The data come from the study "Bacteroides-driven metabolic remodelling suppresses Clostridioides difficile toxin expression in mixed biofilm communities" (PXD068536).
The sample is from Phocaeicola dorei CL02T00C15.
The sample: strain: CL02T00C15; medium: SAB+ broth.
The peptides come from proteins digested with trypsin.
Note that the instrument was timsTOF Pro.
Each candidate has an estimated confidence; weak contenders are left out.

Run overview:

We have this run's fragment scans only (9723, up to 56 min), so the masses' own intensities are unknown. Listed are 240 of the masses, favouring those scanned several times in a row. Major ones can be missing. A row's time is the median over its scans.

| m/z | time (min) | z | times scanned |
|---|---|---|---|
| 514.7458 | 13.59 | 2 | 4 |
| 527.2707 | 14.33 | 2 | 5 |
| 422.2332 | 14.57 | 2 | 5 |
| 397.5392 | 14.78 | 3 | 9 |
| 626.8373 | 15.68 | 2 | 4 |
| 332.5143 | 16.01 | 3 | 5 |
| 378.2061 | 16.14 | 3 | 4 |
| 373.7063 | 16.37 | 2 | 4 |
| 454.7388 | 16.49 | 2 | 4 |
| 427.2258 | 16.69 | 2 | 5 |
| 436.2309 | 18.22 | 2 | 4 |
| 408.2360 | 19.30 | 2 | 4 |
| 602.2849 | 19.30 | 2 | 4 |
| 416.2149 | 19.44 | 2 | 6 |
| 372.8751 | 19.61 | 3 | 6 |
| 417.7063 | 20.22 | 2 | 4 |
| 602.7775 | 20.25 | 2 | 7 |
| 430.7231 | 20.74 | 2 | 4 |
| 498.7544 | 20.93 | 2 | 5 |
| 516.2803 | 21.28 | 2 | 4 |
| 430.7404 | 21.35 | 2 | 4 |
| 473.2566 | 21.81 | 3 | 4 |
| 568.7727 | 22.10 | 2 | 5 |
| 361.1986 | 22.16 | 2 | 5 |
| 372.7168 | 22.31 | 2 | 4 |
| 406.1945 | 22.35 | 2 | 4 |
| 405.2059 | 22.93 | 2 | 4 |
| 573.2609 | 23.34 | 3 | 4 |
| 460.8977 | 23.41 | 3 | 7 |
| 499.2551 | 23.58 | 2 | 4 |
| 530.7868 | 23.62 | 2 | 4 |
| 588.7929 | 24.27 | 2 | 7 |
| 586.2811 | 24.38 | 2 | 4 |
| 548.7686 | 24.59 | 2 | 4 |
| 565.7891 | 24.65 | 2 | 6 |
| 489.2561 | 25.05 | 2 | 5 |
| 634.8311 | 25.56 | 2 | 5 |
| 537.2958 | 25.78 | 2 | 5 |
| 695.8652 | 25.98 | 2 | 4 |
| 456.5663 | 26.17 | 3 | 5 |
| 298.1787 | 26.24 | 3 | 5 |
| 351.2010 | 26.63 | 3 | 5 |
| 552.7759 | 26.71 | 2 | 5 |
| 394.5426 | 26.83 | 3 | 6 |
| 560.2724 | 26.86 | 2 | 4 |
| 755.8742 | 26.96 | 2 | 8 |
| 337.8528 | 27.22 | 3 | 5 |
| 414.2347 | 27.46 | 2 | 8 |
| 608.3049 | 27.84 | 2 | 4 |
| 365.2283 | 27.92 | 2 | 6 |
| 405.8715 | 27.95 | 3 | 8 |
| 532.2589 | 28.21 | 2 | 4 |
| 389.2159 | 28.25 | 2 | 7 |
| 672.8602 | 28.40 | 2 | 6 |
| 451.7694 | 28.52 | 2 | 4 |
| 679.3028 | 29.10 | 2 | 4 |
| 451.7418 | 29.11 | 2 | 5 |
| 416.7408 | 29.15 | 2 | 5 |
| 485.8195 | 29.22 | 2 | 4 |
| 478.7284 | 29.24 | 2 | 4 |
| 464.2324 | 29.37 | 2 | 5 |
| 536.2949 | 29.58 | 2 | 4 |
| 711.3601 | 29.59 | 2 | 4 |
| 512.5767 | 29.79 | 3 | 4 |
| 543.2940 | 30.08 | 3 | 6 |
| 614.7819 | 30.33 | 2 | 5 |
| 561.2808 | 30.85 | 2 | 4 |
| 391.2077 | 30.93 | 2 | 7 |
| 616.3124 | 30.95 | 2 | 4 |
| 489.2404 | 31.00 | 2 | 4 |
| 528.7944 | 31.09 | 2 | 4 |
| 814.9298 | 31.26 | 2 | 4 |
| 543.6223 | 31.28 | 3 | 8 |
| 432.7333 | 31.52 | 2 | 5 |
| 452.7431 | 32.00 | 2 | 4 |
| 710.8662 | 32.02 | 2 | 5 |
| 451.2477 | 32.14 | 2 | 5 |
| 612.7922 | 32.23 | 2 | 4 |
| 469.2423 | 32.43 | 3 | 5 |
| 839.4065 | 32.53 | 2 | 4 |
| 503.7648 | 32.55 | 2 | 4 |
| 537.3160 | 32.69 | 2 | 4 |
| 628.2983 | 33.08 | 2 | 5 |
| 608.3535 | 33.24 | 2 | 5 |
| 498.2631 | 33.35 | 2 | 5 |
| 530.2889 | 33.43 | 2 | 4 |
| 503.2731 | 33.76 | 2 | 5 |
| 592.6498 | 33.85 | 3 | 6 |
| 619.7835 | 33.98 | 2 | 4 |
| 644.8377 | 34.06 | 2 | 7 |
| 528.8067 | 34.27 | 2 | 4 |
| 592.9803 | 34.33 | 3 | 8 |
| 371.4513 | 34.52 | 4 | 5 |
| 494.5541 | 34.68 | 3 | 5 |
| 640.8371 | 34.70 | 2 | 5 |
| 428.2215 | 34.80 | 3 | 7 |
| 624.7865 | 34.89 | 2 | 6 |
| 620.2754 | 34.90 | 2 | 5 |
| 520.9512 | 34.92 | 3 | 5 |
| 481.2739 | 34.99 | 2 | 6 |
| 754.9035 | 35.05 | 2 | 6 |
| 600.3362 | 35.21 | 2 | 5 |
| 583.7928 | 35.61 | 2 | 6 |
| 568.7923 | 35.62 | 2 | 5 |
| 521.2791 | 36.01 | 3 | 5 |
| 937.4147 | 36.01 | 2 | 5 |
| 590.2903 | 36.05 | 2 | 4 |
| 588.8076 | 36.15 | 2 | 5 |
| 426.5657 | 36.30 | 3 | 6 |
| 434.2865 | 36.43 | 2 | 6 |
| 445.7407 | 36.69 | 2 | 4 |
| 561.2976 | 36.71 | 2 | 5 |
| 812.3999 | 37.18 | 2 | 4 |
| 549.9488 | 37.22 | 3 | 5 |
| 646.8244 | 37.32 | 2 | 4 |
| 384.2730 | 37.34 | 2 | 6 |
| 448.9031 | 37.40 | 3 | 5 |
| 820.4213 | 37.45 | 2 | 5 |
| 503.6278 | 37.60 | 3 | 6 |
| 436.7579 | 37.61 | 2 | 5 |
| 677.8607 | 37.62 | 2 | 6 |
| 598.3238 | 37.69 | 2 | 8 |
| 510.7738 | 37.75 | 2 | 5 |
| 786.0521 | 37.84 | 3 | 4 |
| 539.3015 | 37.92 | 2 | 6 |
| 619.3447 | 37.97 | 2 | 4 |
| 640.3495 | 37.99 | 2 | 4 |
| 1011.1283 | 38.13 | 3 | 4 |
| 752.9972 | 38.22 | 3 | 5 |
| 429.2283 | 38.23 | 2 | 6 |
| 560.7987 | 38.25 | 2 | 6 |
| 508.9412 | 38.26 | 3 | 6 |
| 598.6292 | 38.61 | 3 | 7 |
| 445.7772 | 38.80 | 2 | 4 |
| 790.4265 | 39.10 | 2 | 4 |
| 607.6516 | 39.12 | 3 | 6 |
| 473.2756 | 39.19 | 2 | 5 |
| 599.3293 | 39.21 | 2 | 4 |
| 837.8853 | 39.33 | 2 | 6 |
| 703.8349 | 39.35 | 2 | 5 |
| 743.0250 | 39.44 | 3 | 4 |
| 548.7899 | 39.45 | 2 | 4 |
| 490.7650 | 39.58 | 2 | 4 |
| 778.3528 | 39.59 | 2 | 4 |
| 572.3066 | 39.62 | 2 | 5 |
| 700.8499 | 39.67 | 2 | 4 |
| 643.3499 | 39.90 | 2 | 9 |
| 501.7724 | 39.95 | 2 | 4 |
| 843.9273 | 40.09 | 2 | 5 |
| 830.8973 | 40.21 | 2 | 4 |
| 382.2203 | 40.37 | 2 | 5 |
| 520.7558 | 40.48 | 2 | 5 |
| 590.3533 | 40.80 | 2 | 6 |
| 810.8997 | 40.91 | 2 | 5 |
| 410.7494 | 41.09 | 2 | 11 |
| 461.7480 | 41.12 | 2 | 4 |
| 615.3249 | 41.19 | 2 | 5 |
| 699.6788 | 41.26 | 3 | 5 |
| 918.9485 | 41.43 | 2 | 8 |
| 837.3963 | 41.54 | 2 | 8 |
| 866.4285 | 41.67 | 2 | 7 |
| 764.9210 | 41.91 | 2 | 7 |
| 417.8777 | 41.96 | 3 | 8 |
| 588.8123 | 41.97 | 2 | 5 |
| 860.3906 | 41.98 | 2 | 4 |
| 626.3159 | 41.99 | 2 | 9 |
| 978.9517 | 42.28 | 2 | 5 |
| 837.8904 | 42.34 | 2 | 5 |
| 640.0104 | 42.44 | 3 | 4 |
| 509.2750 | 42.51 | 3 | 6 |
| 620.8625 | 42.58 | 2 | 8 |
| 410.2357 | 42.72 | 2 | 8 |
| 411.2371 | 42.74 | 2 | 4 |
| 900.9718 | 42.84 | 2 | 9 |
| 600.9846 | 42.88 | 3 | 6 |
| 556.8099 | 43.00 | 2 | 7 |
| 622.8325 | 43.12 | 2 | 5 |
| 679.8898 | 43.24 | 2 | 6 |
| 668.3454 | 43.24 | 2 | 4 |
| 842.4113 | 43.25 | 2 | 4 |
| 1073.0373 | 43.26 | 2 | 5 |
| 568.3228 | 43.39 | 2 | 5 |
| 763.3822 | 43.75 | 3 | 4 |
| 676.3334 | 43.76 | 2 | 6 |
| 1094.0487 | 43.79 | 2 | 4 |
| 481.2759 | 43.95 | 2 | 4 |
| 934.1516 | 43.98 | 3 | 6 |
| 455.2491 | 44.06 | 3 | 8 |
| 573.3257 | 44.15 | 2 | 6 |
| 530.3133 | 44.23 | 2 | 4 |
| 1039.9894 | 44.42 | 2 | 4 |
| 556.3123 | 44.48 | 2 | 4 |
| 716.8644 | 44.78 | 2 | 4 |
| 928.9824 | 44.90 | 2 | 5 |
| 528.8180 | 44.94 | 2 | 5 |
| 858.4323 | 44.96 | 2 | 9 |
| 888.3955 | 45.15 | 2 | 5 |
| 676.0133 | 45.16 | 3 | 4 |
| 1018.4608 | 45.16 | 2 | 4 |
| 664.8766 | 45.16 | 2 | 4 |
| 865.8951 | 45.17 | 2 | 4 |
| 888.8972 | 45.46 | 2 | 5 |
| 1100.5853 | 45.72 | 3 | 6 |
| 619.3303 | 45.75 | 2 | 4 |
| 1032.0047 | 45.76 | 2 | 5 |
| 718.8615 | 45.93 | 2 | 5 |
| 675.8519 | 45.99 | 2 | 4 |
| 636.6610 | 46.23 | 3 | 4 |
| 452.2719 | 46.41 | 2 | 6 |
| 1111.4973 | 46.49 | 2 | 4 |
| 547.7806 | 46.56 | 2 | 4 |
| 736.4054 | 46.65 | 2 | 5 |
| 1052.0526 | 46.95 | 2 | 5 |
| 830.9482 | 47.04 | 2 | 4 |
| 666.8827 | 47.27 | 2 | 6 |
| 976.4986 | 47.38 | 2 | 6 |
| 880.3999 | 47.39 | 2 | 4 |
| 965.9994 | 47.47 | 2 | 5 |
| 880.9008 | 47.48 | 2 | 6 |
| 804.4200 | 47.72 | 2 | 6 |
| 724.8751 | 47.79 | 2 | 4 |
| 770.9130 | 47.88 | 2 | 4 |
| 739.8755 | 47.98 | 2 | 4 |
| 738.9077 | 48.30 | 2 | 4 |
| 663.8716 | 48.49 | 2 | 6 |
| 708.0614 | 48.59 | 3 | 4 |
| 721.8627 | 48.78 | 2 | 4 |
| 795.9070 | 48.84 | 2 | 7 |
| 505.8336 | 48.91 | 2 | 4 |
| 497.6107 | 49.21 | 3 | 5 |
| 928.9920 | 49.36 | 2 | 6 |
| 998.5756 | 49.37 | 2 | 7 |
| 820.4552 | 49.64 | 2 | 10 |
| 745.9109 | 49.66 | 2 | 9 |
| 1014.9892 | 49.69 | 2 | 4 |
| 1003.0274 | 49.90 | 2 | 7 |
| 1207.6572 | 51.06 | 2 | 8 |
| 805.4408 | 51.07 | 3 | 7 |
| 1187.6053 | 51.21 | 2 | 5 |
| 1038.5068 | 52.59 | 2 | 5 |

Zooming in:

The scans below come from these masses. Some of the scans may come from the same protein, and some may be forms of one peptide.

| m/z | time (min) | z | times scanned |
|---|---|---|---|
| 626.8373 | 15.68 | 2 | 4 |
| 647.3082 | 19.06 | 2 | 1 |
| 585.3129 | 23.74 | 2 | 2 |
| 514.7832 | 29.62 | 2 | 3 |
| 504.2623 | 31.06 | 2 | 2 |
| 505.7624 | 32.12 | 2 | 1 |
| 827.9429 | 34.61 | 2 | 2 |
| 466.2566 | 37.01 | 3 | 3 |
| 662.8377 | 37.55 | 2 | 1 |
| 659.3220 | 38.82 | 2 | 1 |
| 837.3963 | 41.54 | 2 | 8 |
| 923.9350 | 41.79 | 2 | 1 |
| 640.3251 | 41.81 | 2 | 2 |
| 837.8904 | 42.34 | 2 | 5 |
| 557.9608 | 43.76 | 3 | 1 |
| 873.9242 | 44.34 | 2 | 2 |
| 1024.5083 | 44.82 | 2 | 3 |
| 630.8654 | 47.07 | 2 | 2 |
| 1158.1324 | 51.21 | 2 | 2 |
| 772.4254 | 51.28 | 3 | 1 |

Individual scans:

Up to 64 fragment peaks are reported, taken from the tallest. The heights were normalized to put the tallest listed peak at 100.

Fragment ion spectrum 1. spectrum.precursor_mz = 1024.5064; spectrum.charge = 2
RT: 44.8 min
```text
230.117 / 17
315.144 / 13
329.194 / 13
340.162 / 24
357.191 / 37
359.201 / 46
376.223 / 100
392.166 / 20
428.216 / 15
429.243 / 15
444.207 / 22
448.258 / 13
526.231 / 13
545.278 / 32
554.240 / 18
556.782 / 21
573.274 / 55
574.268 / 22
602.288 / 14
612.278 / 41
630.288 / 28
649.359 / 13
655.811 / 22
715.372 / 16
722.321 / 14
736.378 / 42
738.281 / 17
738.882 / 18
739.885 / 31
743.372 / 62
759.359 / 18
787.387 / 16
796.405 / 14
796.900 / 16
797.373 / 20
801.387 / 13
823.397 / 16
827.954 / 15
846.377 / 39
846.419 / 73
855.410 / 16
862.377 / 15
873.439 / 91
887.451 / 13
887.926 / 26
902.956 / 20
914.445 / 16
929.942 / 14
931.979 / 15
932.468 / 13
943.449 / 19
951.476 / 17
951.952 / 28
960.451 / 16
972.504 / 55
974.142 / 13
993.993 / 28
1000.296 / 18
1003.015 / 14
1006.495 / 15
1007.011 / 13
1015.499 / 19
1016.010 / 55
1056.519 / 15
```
Proposed peptide: WGITDGLMTTVHSTTATQK [secure, 99%]
Fragment ions: a(3) at 329.19; b(3) at 357.19; y(3) at 376.22; y(4)-H2O at 429.24; b(5) at 573.27; b(6)-H2O at 612.28; b(6) at 630.29; y(6) at 649.36; a(7) at 715.37; y(7) at 736.38; b(7) at 743.37; y(15)-NH3^2+ at 787.39; b(15)^2+ at 801.39; y(16)^2+ at 846.42; y(8) at 873.44; y(17)^2+ at 902.96; b(18)^2+ at 951.48; y(9) at 972.50; p-H2O^2+ at 1015.50; p-NH3^2+ at 1016.01; y(10)-NH3 at 1056.52

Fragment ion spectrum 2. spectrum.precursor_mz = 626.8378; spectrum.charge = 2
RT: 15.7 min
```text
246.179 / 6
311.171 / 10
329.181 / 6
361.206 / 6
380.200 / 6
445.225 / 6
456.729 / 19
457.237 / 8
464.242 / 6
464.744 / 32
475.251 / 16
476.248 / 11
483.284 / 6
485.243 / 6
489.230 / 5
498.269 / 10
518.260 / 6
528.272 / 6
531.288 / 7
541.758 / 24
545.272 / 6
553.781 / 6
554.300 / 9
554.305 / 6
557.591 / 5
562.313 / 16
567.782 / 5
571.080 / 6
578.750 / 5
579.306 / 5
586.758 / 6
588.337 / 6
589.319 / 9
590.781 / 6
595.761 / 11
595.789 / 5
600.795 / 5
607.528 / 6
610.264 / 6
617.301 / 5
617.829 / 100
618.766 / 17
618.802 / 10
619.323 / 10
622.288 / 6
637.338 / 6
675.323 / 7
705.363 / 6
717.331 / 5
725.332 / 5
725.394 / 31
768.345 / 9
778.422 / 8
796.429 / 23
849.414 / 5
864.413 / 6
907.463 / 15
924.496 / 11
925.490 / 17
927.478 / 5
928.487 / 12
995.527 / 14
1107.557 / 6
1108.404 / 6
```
Proposed peptide: EKAQAHIEAGAK [secure, 99%]
Fragment ions: b(3)-H2O at 311.17; b(3) at 329.18; b(8)-H2O^2+ at 445.23; b(4) at 457.24; y(5) at 475.25; y(10)^2+ at 498.27; b(10)^2+ at 518.26; b(5) at 528.27; b(11)-NH3^2+ at 545.27; b(11)^2+ at 553.78; y(11)^2+ at 562.31; y(6) at 588.34; p-H2O^2+ at 617.83; y(7) at 725.39; b(7) at 778.42; y(8) at 796.43; b(8) at 907.46; y(9) at 924.50; y(10) at 995.53

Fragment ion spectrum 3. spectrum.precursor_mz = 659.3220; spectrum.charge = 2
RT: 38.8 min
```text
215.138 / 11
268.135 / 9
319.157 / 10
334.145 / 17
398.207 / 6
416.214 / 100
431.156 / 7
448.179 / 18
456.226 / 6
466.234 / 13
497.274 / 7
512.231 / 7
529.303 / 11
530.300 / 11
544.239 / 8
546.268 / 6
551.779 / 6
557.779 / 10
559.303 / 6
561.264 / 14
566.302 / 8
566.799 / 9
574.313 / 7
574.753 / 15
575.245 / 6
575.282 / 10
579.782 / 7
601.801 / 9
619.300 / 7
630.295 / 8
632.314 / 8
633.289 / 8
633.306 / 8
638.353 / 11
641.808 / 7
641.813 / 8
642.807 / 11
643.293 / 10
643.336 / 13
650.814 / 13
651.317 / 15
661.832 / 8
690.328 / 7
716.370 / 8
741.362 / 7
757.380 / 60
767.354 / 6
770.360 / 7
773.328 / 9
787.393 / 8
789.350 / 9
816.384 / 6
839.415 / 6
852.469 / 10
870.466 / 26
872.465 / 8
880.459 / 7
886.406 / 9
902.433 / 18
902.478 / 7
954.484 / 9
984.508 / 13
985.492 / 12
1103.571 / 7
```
Proposed peptide: GEFNINNLPDGK [secure, 99%]
Fragment ions: y(3) at 319.16; b(3) at 334.15; y(4)-H2O at 398.21; y(4) at 416.21; b(4)-NH3 at 431.16; b(4) at 448.18; y(5) at 529.30; b(5)-NH3 at 544.24; y(10)-NH3^2+ at 557.78; b(5) at 561.26; y(10)^2+ at 566.30; y(10)^2+ isotope at 566.80; y(6) at 643.34; p-NH3^2+ at 650.81; p-NH3^2+ isotope at 651.32; y(7) at 757.38; b(7) at 789.35; y(8)-H2O at 852.47; y(8) at 870.47; b(8) at 902.43; y(9) at 984.51

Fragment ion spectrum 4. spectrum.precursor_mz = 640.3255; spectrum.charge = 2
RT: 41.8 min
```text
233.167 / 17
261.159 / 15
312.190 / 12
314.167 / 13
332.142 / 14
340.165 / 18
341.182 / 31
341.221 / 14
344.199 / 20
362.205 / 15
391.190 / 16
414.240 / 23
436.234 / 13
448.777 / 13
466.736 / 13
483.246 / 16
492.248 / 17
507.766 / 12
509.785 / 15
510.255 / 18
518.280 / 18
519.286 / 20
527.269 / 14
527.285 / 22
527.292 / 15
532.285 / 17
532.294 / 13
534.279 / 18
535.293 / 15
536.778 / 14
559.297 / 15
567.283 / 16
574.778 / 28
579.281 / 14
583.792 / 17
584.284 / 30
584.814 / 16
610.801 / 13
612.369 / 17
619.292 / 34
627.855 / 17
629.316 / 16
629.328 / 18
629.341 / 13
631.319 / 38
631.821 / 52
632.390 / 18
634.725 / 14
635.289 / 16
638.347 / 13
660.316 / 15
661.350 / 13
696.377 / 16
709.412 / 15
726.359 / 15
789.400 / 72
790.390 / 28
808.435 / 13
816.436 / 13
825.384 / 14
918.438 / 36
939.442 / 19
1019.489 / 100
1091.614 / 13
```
Proposed peptide: LFTEGLIDDEK [secure, 99%]
Fragment ions: a(2) at 233.17; b(2) at 261.16; b(3)-H2O at 344.20; b(3) at 362.21; y(3) at 391.19; y(9)^2+ at 510.26; y(10)-H2O^2+ at 574.78; y(10)^2+ at 583.79; y(5) at 619.29; p-H2O^2+ at 631.32; p-NH3^2+ at 631.82; b(6) at 661.35; y(7) at 789.40; y(8) at 918.44; y(9) at 1019.49

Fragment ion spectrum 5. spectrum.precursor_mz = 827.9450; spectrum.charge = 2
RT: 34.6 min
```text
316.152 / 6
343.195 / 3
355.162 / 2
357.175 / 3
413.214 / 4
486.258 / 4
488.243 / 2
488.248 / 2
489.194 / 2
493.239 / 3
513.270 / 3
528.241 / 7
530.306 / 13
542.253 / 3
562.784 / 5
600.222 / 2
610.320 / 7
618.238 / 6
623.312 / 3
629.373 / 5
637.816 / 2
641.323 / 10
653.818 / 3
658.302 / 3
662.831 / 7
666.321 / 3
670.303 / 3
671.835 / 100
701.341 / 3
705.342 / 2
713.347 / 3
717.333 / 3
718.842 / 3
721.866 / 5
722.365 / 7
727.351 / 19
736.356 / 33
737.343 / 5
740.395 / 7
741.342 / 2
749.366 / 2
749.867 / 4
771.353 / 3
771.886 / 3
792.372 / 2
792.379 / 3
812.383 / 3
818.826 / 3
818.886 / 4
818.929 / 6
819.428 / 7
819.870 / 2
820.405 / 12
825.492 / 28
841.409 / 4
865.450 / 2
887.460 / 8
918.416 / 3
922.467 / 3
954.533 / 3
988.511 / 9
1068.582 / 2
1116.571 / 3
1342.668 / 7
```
Proposed peptide: IVSADTNEPVVGANIR [probable, 90%]
Fragment ions: b(5) at 486.26; y(5)-NH3 at 513.27; y(5) at 530.31; y(6) at 629.37; b(7) at 701.34; y(14)-NH3^2+ at 713.35; y(14)^2+ at 721.87; y(14)^2+ isotope at 722.37; b(8)-H2O at 812.38; p-H2O^2+ at 818.93; p-NH3^2+ at 819.43; y(8) at 825.49; y(9) at 954.53; y(10) at 1068.58

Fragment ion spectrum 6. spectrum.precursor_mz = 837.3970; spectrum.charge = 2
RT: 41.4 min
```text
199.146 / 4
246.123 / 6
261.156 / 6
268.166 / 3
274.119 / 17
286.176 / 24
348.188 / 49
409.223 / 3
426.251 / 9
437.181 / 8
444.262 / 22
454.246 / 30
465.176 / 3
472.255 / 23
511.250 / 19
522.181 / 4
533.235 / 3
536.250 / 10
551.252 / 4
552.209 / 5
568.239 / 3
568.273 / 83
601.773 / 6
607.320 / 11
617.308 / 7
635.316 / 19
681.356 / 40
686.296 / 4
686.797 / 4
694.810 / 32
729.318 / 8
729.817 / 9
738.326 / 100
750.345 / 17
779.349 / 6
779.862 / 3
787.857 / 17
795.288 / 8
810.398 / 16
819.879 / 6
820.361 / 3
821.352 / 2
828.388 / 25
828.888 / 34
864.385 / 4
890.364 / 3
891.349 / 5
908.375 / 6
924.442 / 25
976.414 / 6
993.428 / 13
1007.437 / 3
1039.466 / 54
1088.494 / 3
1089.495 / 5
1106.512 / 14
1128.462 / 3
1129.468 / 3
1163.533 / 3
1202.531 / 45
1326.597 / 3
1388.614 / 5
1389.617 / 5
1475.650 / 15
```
Proposed peptide: VVSWYDNEIGYSNK [secure, 99%]
Fragment ions: b(2) at 199.15; internal SW-CO at 246.12; y(2) at 261.16; b(3)-H2O at 268.17; internal SW at 274.12; b(3) at 286.18; y(3) at 348.19; internal SWY at 437.18; a(4) at 444.26; b(4)-H2O at 454.25; internal WYD at 465.18; b(4) at 472.26; y(4) at 511.25; internal YDNE at 522.18; internal VSWY at 536.25; y(5)-NH3 at 551.25; internal SWYD at 552.21; y(5) at 568.27; y(10)^2+ at 601.77; a(5) at 607.32; b(5)-H2O at 617.31; b(5) at 635.32; y(6) at 681.36; y(11)-NH3^2+ at 686.30; y(11)-NH3^2+ isotope at 686.80; y(11)^2+ at 694.81; y(12)-H2O^2+ at 729.32; y(12)-NH3^2+ at 729.82; y(12)^2+ at 738.33; b(6) at 750.35; y(13)-NH3^2+ at 779.35; y(13)^2+ at 787.86; y(7) at 810.40; p-H2O^2+ at 828.39; p-NH3^2+ at 828.89; b(7) at 864.39; y(8) at 924.44; b(8)-NH3 at 976.41; b(8) at 993.43; y(9) at 1039.47; b(9)-H2O at 1088.49; b(9)-NH3 at 1089.50; b(9) at 1106.51; b(10) at 1163.53; y(10) at 1202.53; b(11) at 1326.60; y(11) at 1388.61; y(11) isotope at 1389.62; y(12) at 1475.65

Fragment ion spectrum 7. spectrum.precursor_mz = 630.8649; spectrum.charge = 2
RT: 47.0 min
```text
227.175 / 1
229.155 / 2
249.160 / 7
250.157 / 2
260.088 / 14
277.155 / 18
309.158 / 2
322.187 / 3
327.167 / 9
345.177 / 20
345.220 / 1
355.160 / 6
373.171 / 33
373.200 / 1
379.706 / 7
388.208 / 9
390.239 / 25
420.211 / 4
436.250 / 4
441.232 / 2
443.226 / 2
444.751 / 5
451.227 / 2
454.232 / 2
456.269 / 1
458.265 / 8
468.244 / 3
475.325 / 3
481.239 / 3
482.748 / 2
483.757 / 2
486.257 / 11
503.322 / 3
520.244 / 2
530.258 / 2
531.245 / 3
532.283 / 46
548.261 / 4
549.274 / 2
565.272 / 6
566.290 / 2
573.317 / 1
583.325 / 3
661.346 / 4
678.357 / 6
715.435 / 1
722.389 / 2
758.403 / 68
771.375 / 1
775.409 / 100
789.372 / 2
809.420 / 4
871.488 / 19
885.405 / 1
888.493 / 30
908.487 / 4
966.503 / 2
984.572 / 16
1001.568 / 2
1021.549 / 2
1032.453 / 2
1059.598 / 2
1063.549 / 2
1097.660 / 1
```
Proposed peptide: YLLLPIQEGSK [secure, 99%]
Fragment ions: a(2) at 249.16; b(2) at 277.16; y(7)^2+ at 379.71; b(3) at 390.24; y(4) at 420.21; y(8)^2+ at 436.25; internal PIQE at 468.24; a(4) at 475.33; b(4) at 503.32; y(5)-H2O at 530.26; y(5)-NH3 at 531.25; y(5) at 548.26; y(6) at 661.35; y(7) at 758.40; y(8) at 871.49; y(9) at 984.57; y(10) at 1097.66

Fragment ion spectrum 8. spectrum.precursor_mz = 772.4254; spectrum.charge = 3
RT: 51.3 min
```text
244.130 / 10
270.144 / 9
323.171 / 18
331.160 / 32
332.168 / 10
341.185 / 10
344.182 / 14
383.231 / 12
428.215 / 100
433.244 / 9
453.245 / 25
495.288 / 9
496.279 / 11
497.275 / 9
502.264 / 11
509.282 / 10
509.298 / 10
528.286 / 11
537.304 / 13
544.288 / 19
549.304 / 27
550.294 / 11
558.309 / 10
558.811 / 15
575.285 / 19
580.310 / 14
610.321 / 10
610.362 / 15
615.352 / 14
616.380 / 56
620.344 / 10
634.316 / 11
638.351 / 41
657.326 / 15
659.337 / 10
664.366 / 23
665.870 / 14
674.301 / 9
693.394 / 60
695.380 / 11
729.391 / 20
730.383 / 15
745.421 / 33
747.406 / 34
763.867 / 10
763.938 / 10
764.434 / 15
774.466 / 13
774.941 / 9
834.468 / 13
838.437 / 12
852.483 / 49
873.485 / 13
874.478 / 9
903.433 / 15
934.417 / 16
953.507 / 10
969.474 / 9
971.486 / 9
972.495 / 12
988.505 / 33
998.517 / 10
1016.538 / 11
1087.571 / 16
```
Proposed peptide: LYGVNSIPATVLVDQEGTIVAR [probable, 90%]
Fragment ions: internal PAT at 270.14; internal IPAT at 383.23; b(4) at 433.24; y(10)^2+ at 544.29; y(6) at 616.38; b(6) at 634.32; b(7)-H2O at 729.39; b(7)-NH3 at 730.38; y(7) at 745.42; b(7) at 747.41; y(8) at 873.49; y(9)-NH3 at 971.49; y(9) at 988.51; b(10)-H2O at 998.52; b(10) at 1016.54; y(10) at 1087.57

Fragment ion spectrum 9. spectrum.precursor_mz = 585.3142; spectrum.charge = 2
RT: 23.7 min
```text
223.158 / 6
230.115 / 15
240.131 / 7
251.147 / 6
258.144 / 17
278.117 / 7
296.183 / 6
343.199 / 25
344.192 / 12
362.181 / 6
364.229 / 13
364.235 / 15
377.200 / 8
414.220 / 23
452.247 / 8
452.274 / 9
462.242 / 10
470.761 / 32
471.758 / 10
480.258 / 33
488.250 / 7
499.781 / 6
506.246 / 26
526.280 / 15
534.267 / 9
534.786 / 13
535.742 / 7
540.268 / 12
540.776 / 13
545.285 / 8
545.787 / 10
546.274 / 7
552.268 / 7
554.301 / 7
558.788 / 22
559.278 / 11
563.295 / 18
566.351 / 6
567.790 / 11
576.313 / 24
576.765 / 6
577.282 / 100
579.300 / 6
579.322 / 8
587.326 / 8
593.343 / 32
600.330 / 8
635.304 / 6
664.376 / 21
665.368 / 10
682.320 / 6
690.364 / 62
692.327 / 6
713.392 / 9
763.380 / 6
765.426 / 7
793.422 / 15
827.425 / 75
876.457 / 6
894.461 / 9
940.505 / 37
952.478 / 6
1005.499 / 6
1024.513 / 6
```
Proposed peptide: TQLHIAETEK [secure, 99%]
Fragment ions: b(2) at 230.12; y(2)-H2O at 258.14; b(3) at 343.20; internal LHI at 364.24; y(3) at 377.20; y(7)^2+ at 414.22; b(4)-H2O at 462.24; y(8)^2+ at 470.76; b(4) at 480.26; y(4) at 506.25; y(9)-NH3^2+ at 526.28; y(9)^2+ at 534.79; y(5)-H2O at 559.28; p-H2O^2+ at 576.31; y(5) at 577.28; b(5) at 593.34; b(6) at 664.38; y(6) at 690.36; a(7) at 765.43; b(7) at 793.42; y(7) at 827.43; b(8)-H2O at 876.46; b(8) at 894.46; y(8) at 940.51; b(9)-H2O at 1005.50

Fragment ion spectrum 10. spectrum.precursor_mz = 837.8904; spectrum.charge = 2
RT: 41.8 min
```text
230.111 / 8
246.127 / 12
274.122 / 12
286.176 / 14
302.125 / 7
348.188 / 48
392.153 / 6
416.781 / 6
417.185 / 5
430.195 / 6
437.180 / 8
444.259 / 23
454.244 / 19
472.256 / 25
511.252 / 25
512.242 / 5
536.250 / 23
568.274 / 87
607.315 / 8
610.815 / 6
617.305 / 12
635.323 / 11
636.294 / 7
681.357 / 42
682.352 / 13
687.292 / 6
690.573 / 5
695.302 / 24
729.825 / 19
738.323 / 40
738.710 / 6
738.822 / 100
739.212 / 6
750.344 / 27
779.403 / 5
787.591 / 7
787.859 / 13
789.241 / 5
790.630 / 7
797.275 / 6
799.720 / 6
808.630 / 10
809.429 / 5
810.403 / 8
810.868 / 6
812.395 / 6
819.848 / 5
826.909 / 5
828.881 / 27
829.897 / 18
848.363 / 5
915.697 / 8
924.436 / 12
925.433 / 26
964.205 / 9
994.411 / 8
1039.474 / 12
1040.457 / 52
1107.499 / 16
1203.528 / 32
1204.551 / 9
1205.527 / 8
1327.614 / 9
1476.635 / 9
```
Against scan 6, the neutral mass is about 0.99 Da heavier. Recurring here: scan 6's b(4), b(5), b(6), y(3), y(4), y(5), y(6) and y(7). Shifted by that mass: that scan's b(8) to 994.41, b(9) to 1107.50, y(8) to 925.43, y(9) to 1040.46, y(10) to 1203.53.
Proposed peptide: VVSWYDN[Deamidated]EIGYSNK [secure, 98%]
Fragment ions: b(3) at 286.18; y(3) at 348.19; internal SWY at 437.18; a(4) at 444.26; b(4)-H2O at 454.24; b(4) at 472.26; y(4) at 511.25; internal VSWY at 536.25; y(5) at 568.27; b(5)-H2O at 617.31; b(5) at 635.32; y(6) at 681.36; y(11)^2+ at 695.30; y(12)-H2O^2+ at 729.83; y(12)^2+ at 738.82; b(6) at 750.34; y(7) at 810.40; p-H2O^2+ at 828.88; y(8) at 925.43; b(8) at 994.41; y(9) at 1040.46; b(9) at 1107.50; y(10) at 1203.53; y(12) at 1476.64

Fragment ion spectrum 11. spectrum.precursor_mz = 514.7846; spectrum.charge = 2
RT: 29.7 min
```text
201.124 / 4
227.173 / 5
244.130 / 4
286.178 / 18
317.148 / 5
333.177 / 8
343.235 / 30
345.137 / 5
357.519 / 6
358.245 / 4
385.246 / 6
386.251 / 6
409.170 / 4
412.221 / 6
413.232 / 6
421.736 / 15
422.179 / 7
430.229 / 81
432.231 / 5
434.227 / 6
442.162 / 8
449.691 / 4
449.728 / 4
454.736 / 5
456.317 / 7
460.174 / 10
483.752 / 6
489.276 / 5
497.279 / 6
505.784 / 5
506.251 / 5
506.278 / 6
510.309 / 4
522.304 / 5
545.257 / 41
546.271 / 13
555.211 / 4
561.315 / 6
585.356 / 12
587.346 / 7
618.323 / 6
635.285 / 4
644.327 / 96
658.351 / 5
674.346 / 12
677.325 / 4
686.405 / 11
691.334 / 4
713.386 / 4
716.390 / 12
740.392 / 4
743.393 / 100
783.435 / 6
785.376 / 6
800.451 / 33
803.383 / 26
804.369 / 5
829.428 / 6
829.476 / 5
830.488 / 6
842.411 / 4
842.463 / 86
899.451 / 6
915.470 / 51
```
Proposed peptide: SVVVVDPEGK [probable, 85%]
Fragment ions: b(3) at 286.18; y(3) at 333.18; b(4) at 385.25; y(4)-H2O at 412.22; y(8)^2+ at 421.74; y(4) at 430.23; p-H2O^2+ at 505.78; p-NH3^2+ at 506.28; y(5) at 545.26; y(6) at 644.33; y(7) at 743.39; y(8) at 842.46

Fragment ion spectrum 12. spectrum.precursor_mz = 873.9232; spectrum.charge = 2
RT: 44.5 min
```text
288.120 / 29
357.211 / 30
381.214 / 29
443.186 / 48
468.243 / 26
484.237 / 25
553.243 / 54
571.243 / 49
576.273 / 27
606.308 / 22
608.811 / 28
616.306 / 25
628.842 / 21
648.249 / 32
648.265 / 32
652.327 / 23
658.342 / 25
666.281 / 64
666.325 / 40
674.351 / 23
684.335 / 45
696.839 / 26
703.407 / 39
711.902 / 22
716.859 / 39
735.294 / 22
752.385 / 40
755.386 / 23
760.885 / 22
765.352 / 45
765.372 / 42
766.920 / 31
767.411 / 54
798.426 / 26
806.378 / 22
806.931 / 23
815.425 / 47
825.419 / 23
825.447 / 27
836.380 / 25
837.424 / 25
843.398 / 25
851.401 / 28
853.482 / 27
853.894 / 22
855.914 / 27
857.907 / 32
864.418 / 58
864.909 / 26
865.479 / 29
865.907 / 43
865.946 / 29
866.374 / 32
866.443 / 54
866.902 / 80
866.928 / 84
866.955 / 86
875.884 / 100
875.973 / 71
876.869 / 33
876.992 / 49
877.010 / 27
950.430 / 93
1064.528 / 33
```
Proposed peptide: ENAQQLLNAVM[Oxidation]QDEK [secure, 99%]
Fragment ions: b(4) at 443.19; b(5)-H2O at 553.24; b(5) at 571.24; y(5)-H2O at 648.27; y(5) at 666.28; b(6)-H2O at 666.33; b(6) at 684.34; y(12)^2+ at 716.86; y(13)^2+ at 752.39; y(6) at 765.35; y(7) at 836.38; p-H2O^2+ at 864.91; y(8) at 950.43; b(10)-NH3 at 1064.53

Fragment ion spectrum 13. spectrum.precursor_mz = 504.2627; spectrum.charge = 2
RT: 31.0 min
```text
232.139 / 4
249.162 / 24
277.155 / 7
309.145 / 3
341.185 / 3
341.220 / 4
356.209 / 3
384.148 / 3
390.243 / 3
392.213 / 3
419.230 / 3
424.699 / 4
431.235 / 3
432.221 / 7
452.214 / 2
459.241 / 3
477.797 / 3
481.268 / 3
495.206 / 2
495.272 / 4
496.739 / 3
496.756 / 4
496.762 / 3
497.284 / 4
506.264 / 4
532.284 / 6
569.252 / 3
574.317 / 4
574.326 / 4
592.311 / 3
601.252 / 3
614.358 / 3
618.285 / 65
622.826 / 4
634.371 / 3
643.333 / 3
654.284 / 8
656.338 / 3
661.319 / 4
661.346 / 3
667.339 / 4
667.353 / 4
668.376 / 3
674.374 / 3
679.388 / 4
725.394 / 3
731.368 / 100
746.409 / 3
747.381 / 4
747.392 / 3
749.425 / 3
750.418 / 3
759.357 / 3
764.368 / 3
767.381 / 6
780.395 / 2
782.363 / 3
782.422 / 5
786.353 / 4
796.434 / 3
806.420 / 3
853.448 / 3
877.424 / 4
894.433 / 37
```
Proposed peptide: IYLDAAEGR [favoured, 75%]
Fragment ions: y(2) at 232.14; a(2) at 249.16; b(2) at 277.16; b(3) at 390.24; y(4) at 432.22; y(6) at 618.29; y(7) at 731.37; y(8) at 894.43

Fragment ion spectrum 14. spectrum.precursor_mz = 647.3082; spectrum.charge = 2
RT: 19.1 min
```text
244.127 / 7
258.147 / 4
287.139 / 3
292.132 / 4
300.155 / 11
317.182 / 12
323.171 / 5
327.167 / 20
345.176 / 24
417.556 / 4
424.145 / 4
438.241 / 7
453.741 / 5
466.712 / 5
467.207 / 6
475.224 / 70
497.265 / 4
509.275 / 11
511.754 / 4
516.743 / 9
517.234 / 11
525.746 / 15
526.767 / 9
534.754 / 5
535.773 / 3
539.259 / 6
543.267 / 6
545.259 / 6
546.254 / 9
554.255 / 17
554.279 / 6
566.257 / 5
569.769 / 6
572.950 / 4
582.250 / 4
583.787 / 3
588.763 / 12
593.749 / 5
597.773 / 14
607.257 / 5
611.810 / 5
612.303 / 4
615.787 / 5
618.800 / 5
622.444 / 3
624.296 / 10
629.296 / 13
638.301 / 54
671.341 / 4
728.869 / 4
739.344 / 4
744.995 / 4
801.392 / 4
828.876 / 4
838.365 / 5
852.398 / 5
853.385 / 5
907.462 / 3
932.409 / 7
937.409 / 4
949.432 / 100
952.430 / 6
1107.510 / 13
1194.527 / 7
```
Proposed peptide: VSGTPNNDAYQK [secure, 99%]
Fragment ions: b(3) at 244.13; y(2)-NH3 at 258.15; a(4) at 317.18; b(4)-H2O at 327.17; b(4) at 345.18; y(3) at 438.24; y(8)-NH3^2+ at 466.71; y(8)^2+ at 475.22; y(4) at 509.28; y(9)-H2O^2+ at 516.74; y(9)-NH3^2+ at 517.23; y(9)^2+ at 525.75; y(10)-H2O^2+ at 545.26; y(10)^2+ at 554.26; y(11)-H2O^2+ at 588.76; y(11)^2+ at 597.77; y(5) at 624.30; p-H2O^2+ at 638.30; b(9)-H2O at 838.37; y(7) at 852.40; y(8)-NH3 at 932.41; y(8) at 949.43; y(10) at 1107.51; y(11) at 1194.53

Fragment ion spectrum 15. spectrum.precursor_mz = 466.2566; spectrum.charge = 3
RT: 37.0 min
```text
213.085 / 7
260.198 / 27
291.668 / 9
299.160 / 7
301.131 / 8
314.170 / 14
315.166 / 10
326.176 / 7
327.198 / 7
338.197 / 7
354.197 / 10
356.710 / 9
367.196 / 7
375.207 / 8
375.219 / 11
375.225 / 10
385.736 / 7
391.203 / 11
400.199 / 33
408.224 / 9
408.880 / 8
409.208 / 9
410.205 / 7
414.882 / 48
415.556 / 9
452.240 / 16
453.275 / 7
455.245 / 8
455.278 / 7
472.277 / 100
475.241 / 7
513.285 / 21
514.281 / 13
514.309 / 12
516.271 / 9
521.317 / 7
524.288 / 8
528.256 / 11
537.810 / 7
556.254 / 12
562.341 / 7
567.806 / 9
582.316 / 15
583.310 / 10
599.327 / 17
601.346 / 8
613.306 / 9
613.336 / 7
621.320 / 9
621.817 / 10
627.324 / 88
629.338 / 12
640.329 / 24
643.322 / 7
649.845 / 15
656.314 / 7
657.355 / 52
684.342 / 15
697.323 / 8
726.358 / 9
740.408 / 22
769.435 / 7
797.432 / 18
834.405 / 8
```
Proposed peptide: no reliable match

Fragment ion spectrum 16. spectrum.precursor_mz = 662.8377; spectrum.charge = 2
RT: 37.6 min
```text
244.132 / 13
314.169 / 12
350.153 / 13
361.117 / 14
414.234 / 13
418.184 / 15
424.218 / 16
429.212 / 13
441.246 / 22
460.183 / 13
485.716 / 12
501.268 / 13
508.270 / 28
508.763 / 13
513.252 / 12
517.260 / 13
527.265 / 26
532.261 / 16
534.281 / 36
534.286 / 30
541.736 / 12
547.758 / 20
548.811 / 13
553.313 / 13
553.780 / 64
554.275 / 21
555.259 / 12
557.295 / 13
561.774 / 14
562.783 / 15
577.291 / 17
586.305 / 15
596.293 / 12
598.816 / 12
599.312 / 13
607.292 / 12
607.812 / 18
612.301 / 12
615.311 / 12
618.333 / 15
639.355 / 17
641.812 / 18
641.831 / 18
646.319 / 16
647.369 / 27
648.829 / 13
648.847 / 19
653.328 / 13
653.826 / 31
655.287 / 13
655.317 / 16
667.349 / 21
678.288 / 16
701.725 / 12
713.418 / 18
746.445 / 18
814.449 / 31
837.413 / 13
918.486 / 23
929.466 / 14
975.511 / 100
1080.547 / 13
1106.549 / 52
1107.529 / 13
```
Proposed peptide: AFMGGDVIQATSK [secure, 99%]
Fragment ions: b(3) at 350.15; internal MGGD at 361.12; internal IQAT at 414.23; y(5)-NH3 at 517.26; y(5) at 534.29; y(11)^2+ at 553.78; y(6) at 647.37; p-H2O^2+ at 653.83; b(7) at 678.29; y(7) at 746.45; y(9) at 918.49; y(10) at 975.51; y(11) at 1106.55

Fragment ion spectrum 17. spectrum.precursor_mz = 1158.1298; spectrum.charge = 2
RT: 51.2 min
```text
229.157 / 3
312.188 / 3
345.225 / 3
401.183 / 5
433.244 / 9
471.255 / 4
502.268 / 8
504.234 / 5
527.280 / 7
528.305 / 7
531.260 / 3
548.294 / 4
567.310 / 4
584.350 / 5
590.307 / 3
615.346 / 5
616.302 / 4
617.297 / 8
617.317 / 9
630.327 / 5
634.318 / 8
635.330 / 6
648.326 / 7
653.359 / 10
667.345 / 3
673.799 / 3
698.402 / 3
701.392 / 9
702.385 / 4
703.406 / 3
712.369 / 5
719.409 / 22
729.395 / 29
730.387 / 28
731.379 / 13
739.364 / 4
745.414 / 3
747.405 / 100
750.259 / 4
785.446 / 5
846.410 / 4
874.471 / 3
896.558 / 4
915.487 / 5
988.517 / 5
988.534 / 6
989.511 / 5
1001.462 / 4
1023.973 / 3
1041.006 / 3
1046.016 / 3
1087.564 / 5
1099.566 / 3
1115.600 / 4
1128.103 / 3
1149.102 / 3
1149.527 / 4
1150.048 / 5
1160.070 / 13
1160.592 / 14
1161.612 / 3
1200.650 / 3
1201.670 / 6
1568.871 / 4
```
The same neutral mass as scan 8, in a different charge state and at about the same time. The peaks in common include that scan's b(4), b(6), b(7), y(7), y(9) and y(10).
Proposed peptide: LYGVNSIPATVLVDQEGTIVAR [probable, 90%]
Fragment ions: y(3) at 345.23; b(4) at 433.24; b(6)-H2O at 616.30; b(6)-NH3 at 617.30; b(6) at 634.32; a(7) at 719.41; b(7)-H2O at 729.40; b(7)-NH3 at 730.39; y(7) at 745.41; b(7) at 747.41; b(9) at 915.49; y(9) at 988.52; y(10) at 1087.56; b(11) at 1115.60; y(11) at 1200.65; y(15) at 1568.87

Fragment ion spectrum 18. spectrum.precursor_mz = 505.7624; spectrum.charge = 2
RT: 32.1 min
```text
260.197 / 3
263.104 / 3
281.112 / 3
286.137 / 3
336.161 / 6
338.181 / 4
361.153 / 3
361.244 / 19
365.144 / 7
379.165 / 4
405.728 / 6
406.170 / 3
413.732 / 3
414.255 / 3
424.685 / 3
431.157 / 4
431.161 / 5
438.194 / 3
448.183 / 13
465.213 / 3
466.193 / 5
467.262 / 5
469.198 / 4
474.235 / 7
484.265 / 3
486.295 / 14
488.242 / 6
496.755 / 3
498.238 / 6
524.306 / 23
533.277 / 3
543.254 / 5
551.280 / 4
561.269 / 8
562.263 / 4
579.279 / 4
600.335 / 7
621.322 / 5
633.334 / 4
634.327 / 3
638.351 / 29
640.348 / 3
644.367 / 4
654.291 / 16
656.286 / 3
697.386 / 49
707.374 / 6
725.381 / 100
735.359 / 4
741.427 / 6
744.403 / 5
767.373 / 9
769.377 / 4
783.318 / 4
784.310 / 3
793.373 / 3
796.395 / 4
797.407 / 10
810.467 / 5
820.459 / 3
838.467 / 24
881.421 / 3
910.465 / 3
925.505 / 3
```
Proposed peptide: GDLSNYTLK [secure, 99%]
Fragment ions: y(2) at 260.20; b(3) at 286.14; y(3) at 361.24; internal SNY at 365.14; internal SNYT at 466.19; b(5)-H2O at 469.20; p-H2O^2+ at 496.76; y(4) at 524.31; y(5)-NH3 at 621.32; y(5) at 638.35; y(6)-H2O at 707.37; y(6) at 725.38; y(7)-H2O at 820.46; y(7) at 838.47

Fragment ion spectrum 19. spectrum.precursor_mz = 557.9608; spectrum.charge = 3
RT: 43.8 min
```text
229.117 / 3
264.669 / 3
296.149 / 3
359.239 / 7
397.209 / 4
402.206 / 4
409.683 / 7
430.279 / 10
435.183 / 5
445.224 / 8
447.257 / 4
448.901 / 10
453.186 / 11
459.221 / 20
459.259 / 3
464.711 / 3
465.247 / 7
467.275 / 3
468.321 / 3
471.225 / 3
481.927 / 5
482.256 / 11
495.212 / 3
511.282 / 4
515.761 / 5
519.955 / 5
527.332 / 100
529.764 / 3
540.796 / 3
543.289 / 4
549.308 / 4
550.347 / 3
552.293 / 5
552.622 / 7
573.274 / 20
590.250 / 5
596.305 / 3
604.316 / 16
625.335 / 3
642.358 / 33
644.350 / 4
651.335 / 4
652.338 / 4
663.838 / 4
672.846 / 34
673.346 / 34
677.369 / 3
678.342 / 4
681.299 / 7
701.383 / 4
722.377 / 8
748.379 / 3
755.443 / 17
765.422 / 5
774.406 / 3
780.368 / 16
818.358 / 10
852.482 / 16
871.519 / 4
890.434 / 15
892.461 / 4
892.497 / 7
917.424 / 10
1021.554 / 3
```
Proposed peptide: DLVHWEHLDPAIAR [secure, 99%]
Fragment ions: b(2) at 229.12; y(3) at 359.24; internal LDPA at 397.21; y(4) at 430.28; y(11)^3+ at 448.90; internal HWE at 453.19; b(7)^2+ at 459.22; b(4) at 465.25; y(9)^2+ at 511.28; b(8)^2+ at 515.76; y(5) at 527.33; b(9)^2+ at 573.27; internal HWEH at 590.25; y(10)^2+ at 604.32; y(6)-NH3 at 625.34; y(6) at 642.36; y(11)-H2O^2+ at 663.84; y(11)^2+ at 672.85; y(11)^2+ isotope at 673.35; y(12)^2+ at 722.38; y(7) at 755.44; b(6) at 780.37; y(8) at 892.50; b(7) at 917.42; y(9) at 1021.55

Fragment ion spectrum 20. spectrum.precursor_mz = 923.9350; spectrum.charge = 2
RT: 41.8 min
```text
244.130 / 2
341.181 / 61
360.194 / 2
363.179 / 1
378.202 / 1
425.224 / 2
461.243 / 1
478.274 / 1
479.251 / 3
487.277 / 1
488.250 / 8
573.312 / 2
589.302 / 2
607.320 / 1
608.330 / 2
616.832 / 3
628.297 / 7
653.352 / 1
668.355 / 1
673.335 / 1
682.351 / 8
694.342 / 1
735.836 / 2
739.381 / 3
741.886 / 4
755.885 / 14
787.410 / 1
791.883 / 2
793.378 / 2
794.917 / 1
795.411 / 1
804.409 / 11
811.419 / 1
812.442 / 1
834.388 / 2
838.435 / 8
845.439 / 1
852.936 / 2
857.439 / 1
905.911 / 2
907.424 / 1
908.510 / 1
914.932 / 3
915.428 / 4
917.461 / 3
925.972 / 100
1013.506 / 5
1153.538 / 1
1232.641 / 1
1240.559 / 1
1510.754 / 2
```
Proposed peptide: YTLTQSDNNASNLMFK [probable, 90%]
Fragment ions: b(3)-H2O at 360.19; b(3) at 378.20; y(3) at 425.22; b(4)-H2O at 461.24; b(4) at 479.25; b(5)-H2O at 589.30; b(5) at 607.32; b(6) at 694.34; y(6) at 739.38; y(14)^2+ at 791.88; y(8)-NH3 at 907.42; p-H2O^2+ at 914.93; p-NH3^2+ at 915.43; y(10) at 1153.54; y(11) at 1240.56

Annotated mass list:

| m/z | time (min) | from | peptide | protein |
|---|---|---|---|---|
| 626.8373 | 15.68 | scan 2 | EKAQAHIEAGAK | gap |
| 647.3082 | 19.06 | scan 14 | VSGTPNNDAYQK | AhpC/TSA family protein (A0A0K2HN47) |
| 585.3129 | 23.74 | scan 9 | TQLHIAETEK | gpmI |
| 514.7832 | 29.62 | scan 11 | SVVVVDPEGK | tpx |
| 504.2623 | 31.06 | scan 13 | IYLDAAEGR (uncertain) | DUF4980 domain-containing protein (A0A412YWY6), if the peptide is right |
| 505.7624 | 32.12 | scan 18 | GDLSNYTLK | tpx |
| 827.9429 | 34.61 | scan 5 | IVSADTNEPVVGANIR | TonB-dependent receptor (A0A5M5ZRU8) |
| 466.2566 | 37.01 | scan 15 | no label | - |
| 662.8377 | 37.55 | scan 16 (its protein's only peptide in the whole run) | AFMGGDVIQATSK | Uncharacterized protein (A0A0K2HM18) (rests on one peptide) |
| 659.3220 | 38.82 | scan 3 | GEFNINNLPDGK | TonB-dependent receptor (A0A5M5ZRU8) |
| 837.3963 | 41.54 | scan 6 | VVSWYDNEIGYSNK | gap |
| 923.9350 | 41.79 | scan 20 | YTLTQSDNNASNLMFK | cfxA |
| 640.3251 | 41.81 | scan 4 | LFTEGLIDDEK | cfxA |
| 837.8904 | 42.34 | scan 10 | VVSWYDN[Deamidated]EIGYSNK | gap |
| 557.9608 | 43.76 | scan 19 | DLVHWEHLDPAIAR | DUF4980 domain-containing protein (A0A412YWY6) |
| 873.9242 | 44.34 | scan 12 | ENAQQLLNAVM[Oxidation]QDEK | Tetratricopeptide repeat protein (A0AA37KK30) |
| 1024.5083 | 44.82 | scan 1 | WGITDGLMTTVHSTTATQK | gap |
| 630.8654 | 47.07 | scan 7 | YLLLPIQEGSK | DUF4980 domain-containing protein (A0A412YWY6) |
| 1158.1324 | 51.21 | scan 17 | LYGVNSIPATVLVDQEGTIVAR | AhpC/TSA family protein (A0A0K2HN47) |
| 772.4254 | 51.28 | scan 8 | LYGVNSIPATVLVDQEGTIVAR | AhpC/TSA family protein (A0A0K2HN47) |

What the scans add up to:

- Scans 1, 2, 6 and 10: 3 peptides of Glyceraldehyde-3-phosphate dehydrogenase (gap, A0A076J4V9). These scans cover residues 105-116, 168-186 and 310-323 of its 336 residues.
- Scans 3 and 5: 2 peptides of TonB-dependent receptor (F2Y61_18835, A0A5M5ZRU8). These scans cover residues 29-44 and 58-69 of its 725 residues.
- Scans 4 and 20: 2 peptides of Beta-lactamase (cfxA, A0A4R4GF13). These scans cover residues 142-157 and 211-221 of its 321 residues.
- Scans 7 and 19: 2 peptides of DUF4980 domain-containing protein (DWW04_18740, A0A412YWY6). These scans cover residues 48-58 and 180-193 of its 627 residues. Scan 13 may belong here too.
- Scans 8, 14 and 17: 2 peptides of AhpC/TSA family protein (CE91St7_38540, A0A0K2HN47). These scans cover residues 106-117 and 326-347 of its 363 residues.
- Scans 11 and 18: 2 peptides of Thiol peroxidase (tpx, A0A0K2HP10). These scans cover residues 32-40 and 134-143 of its 167 residues.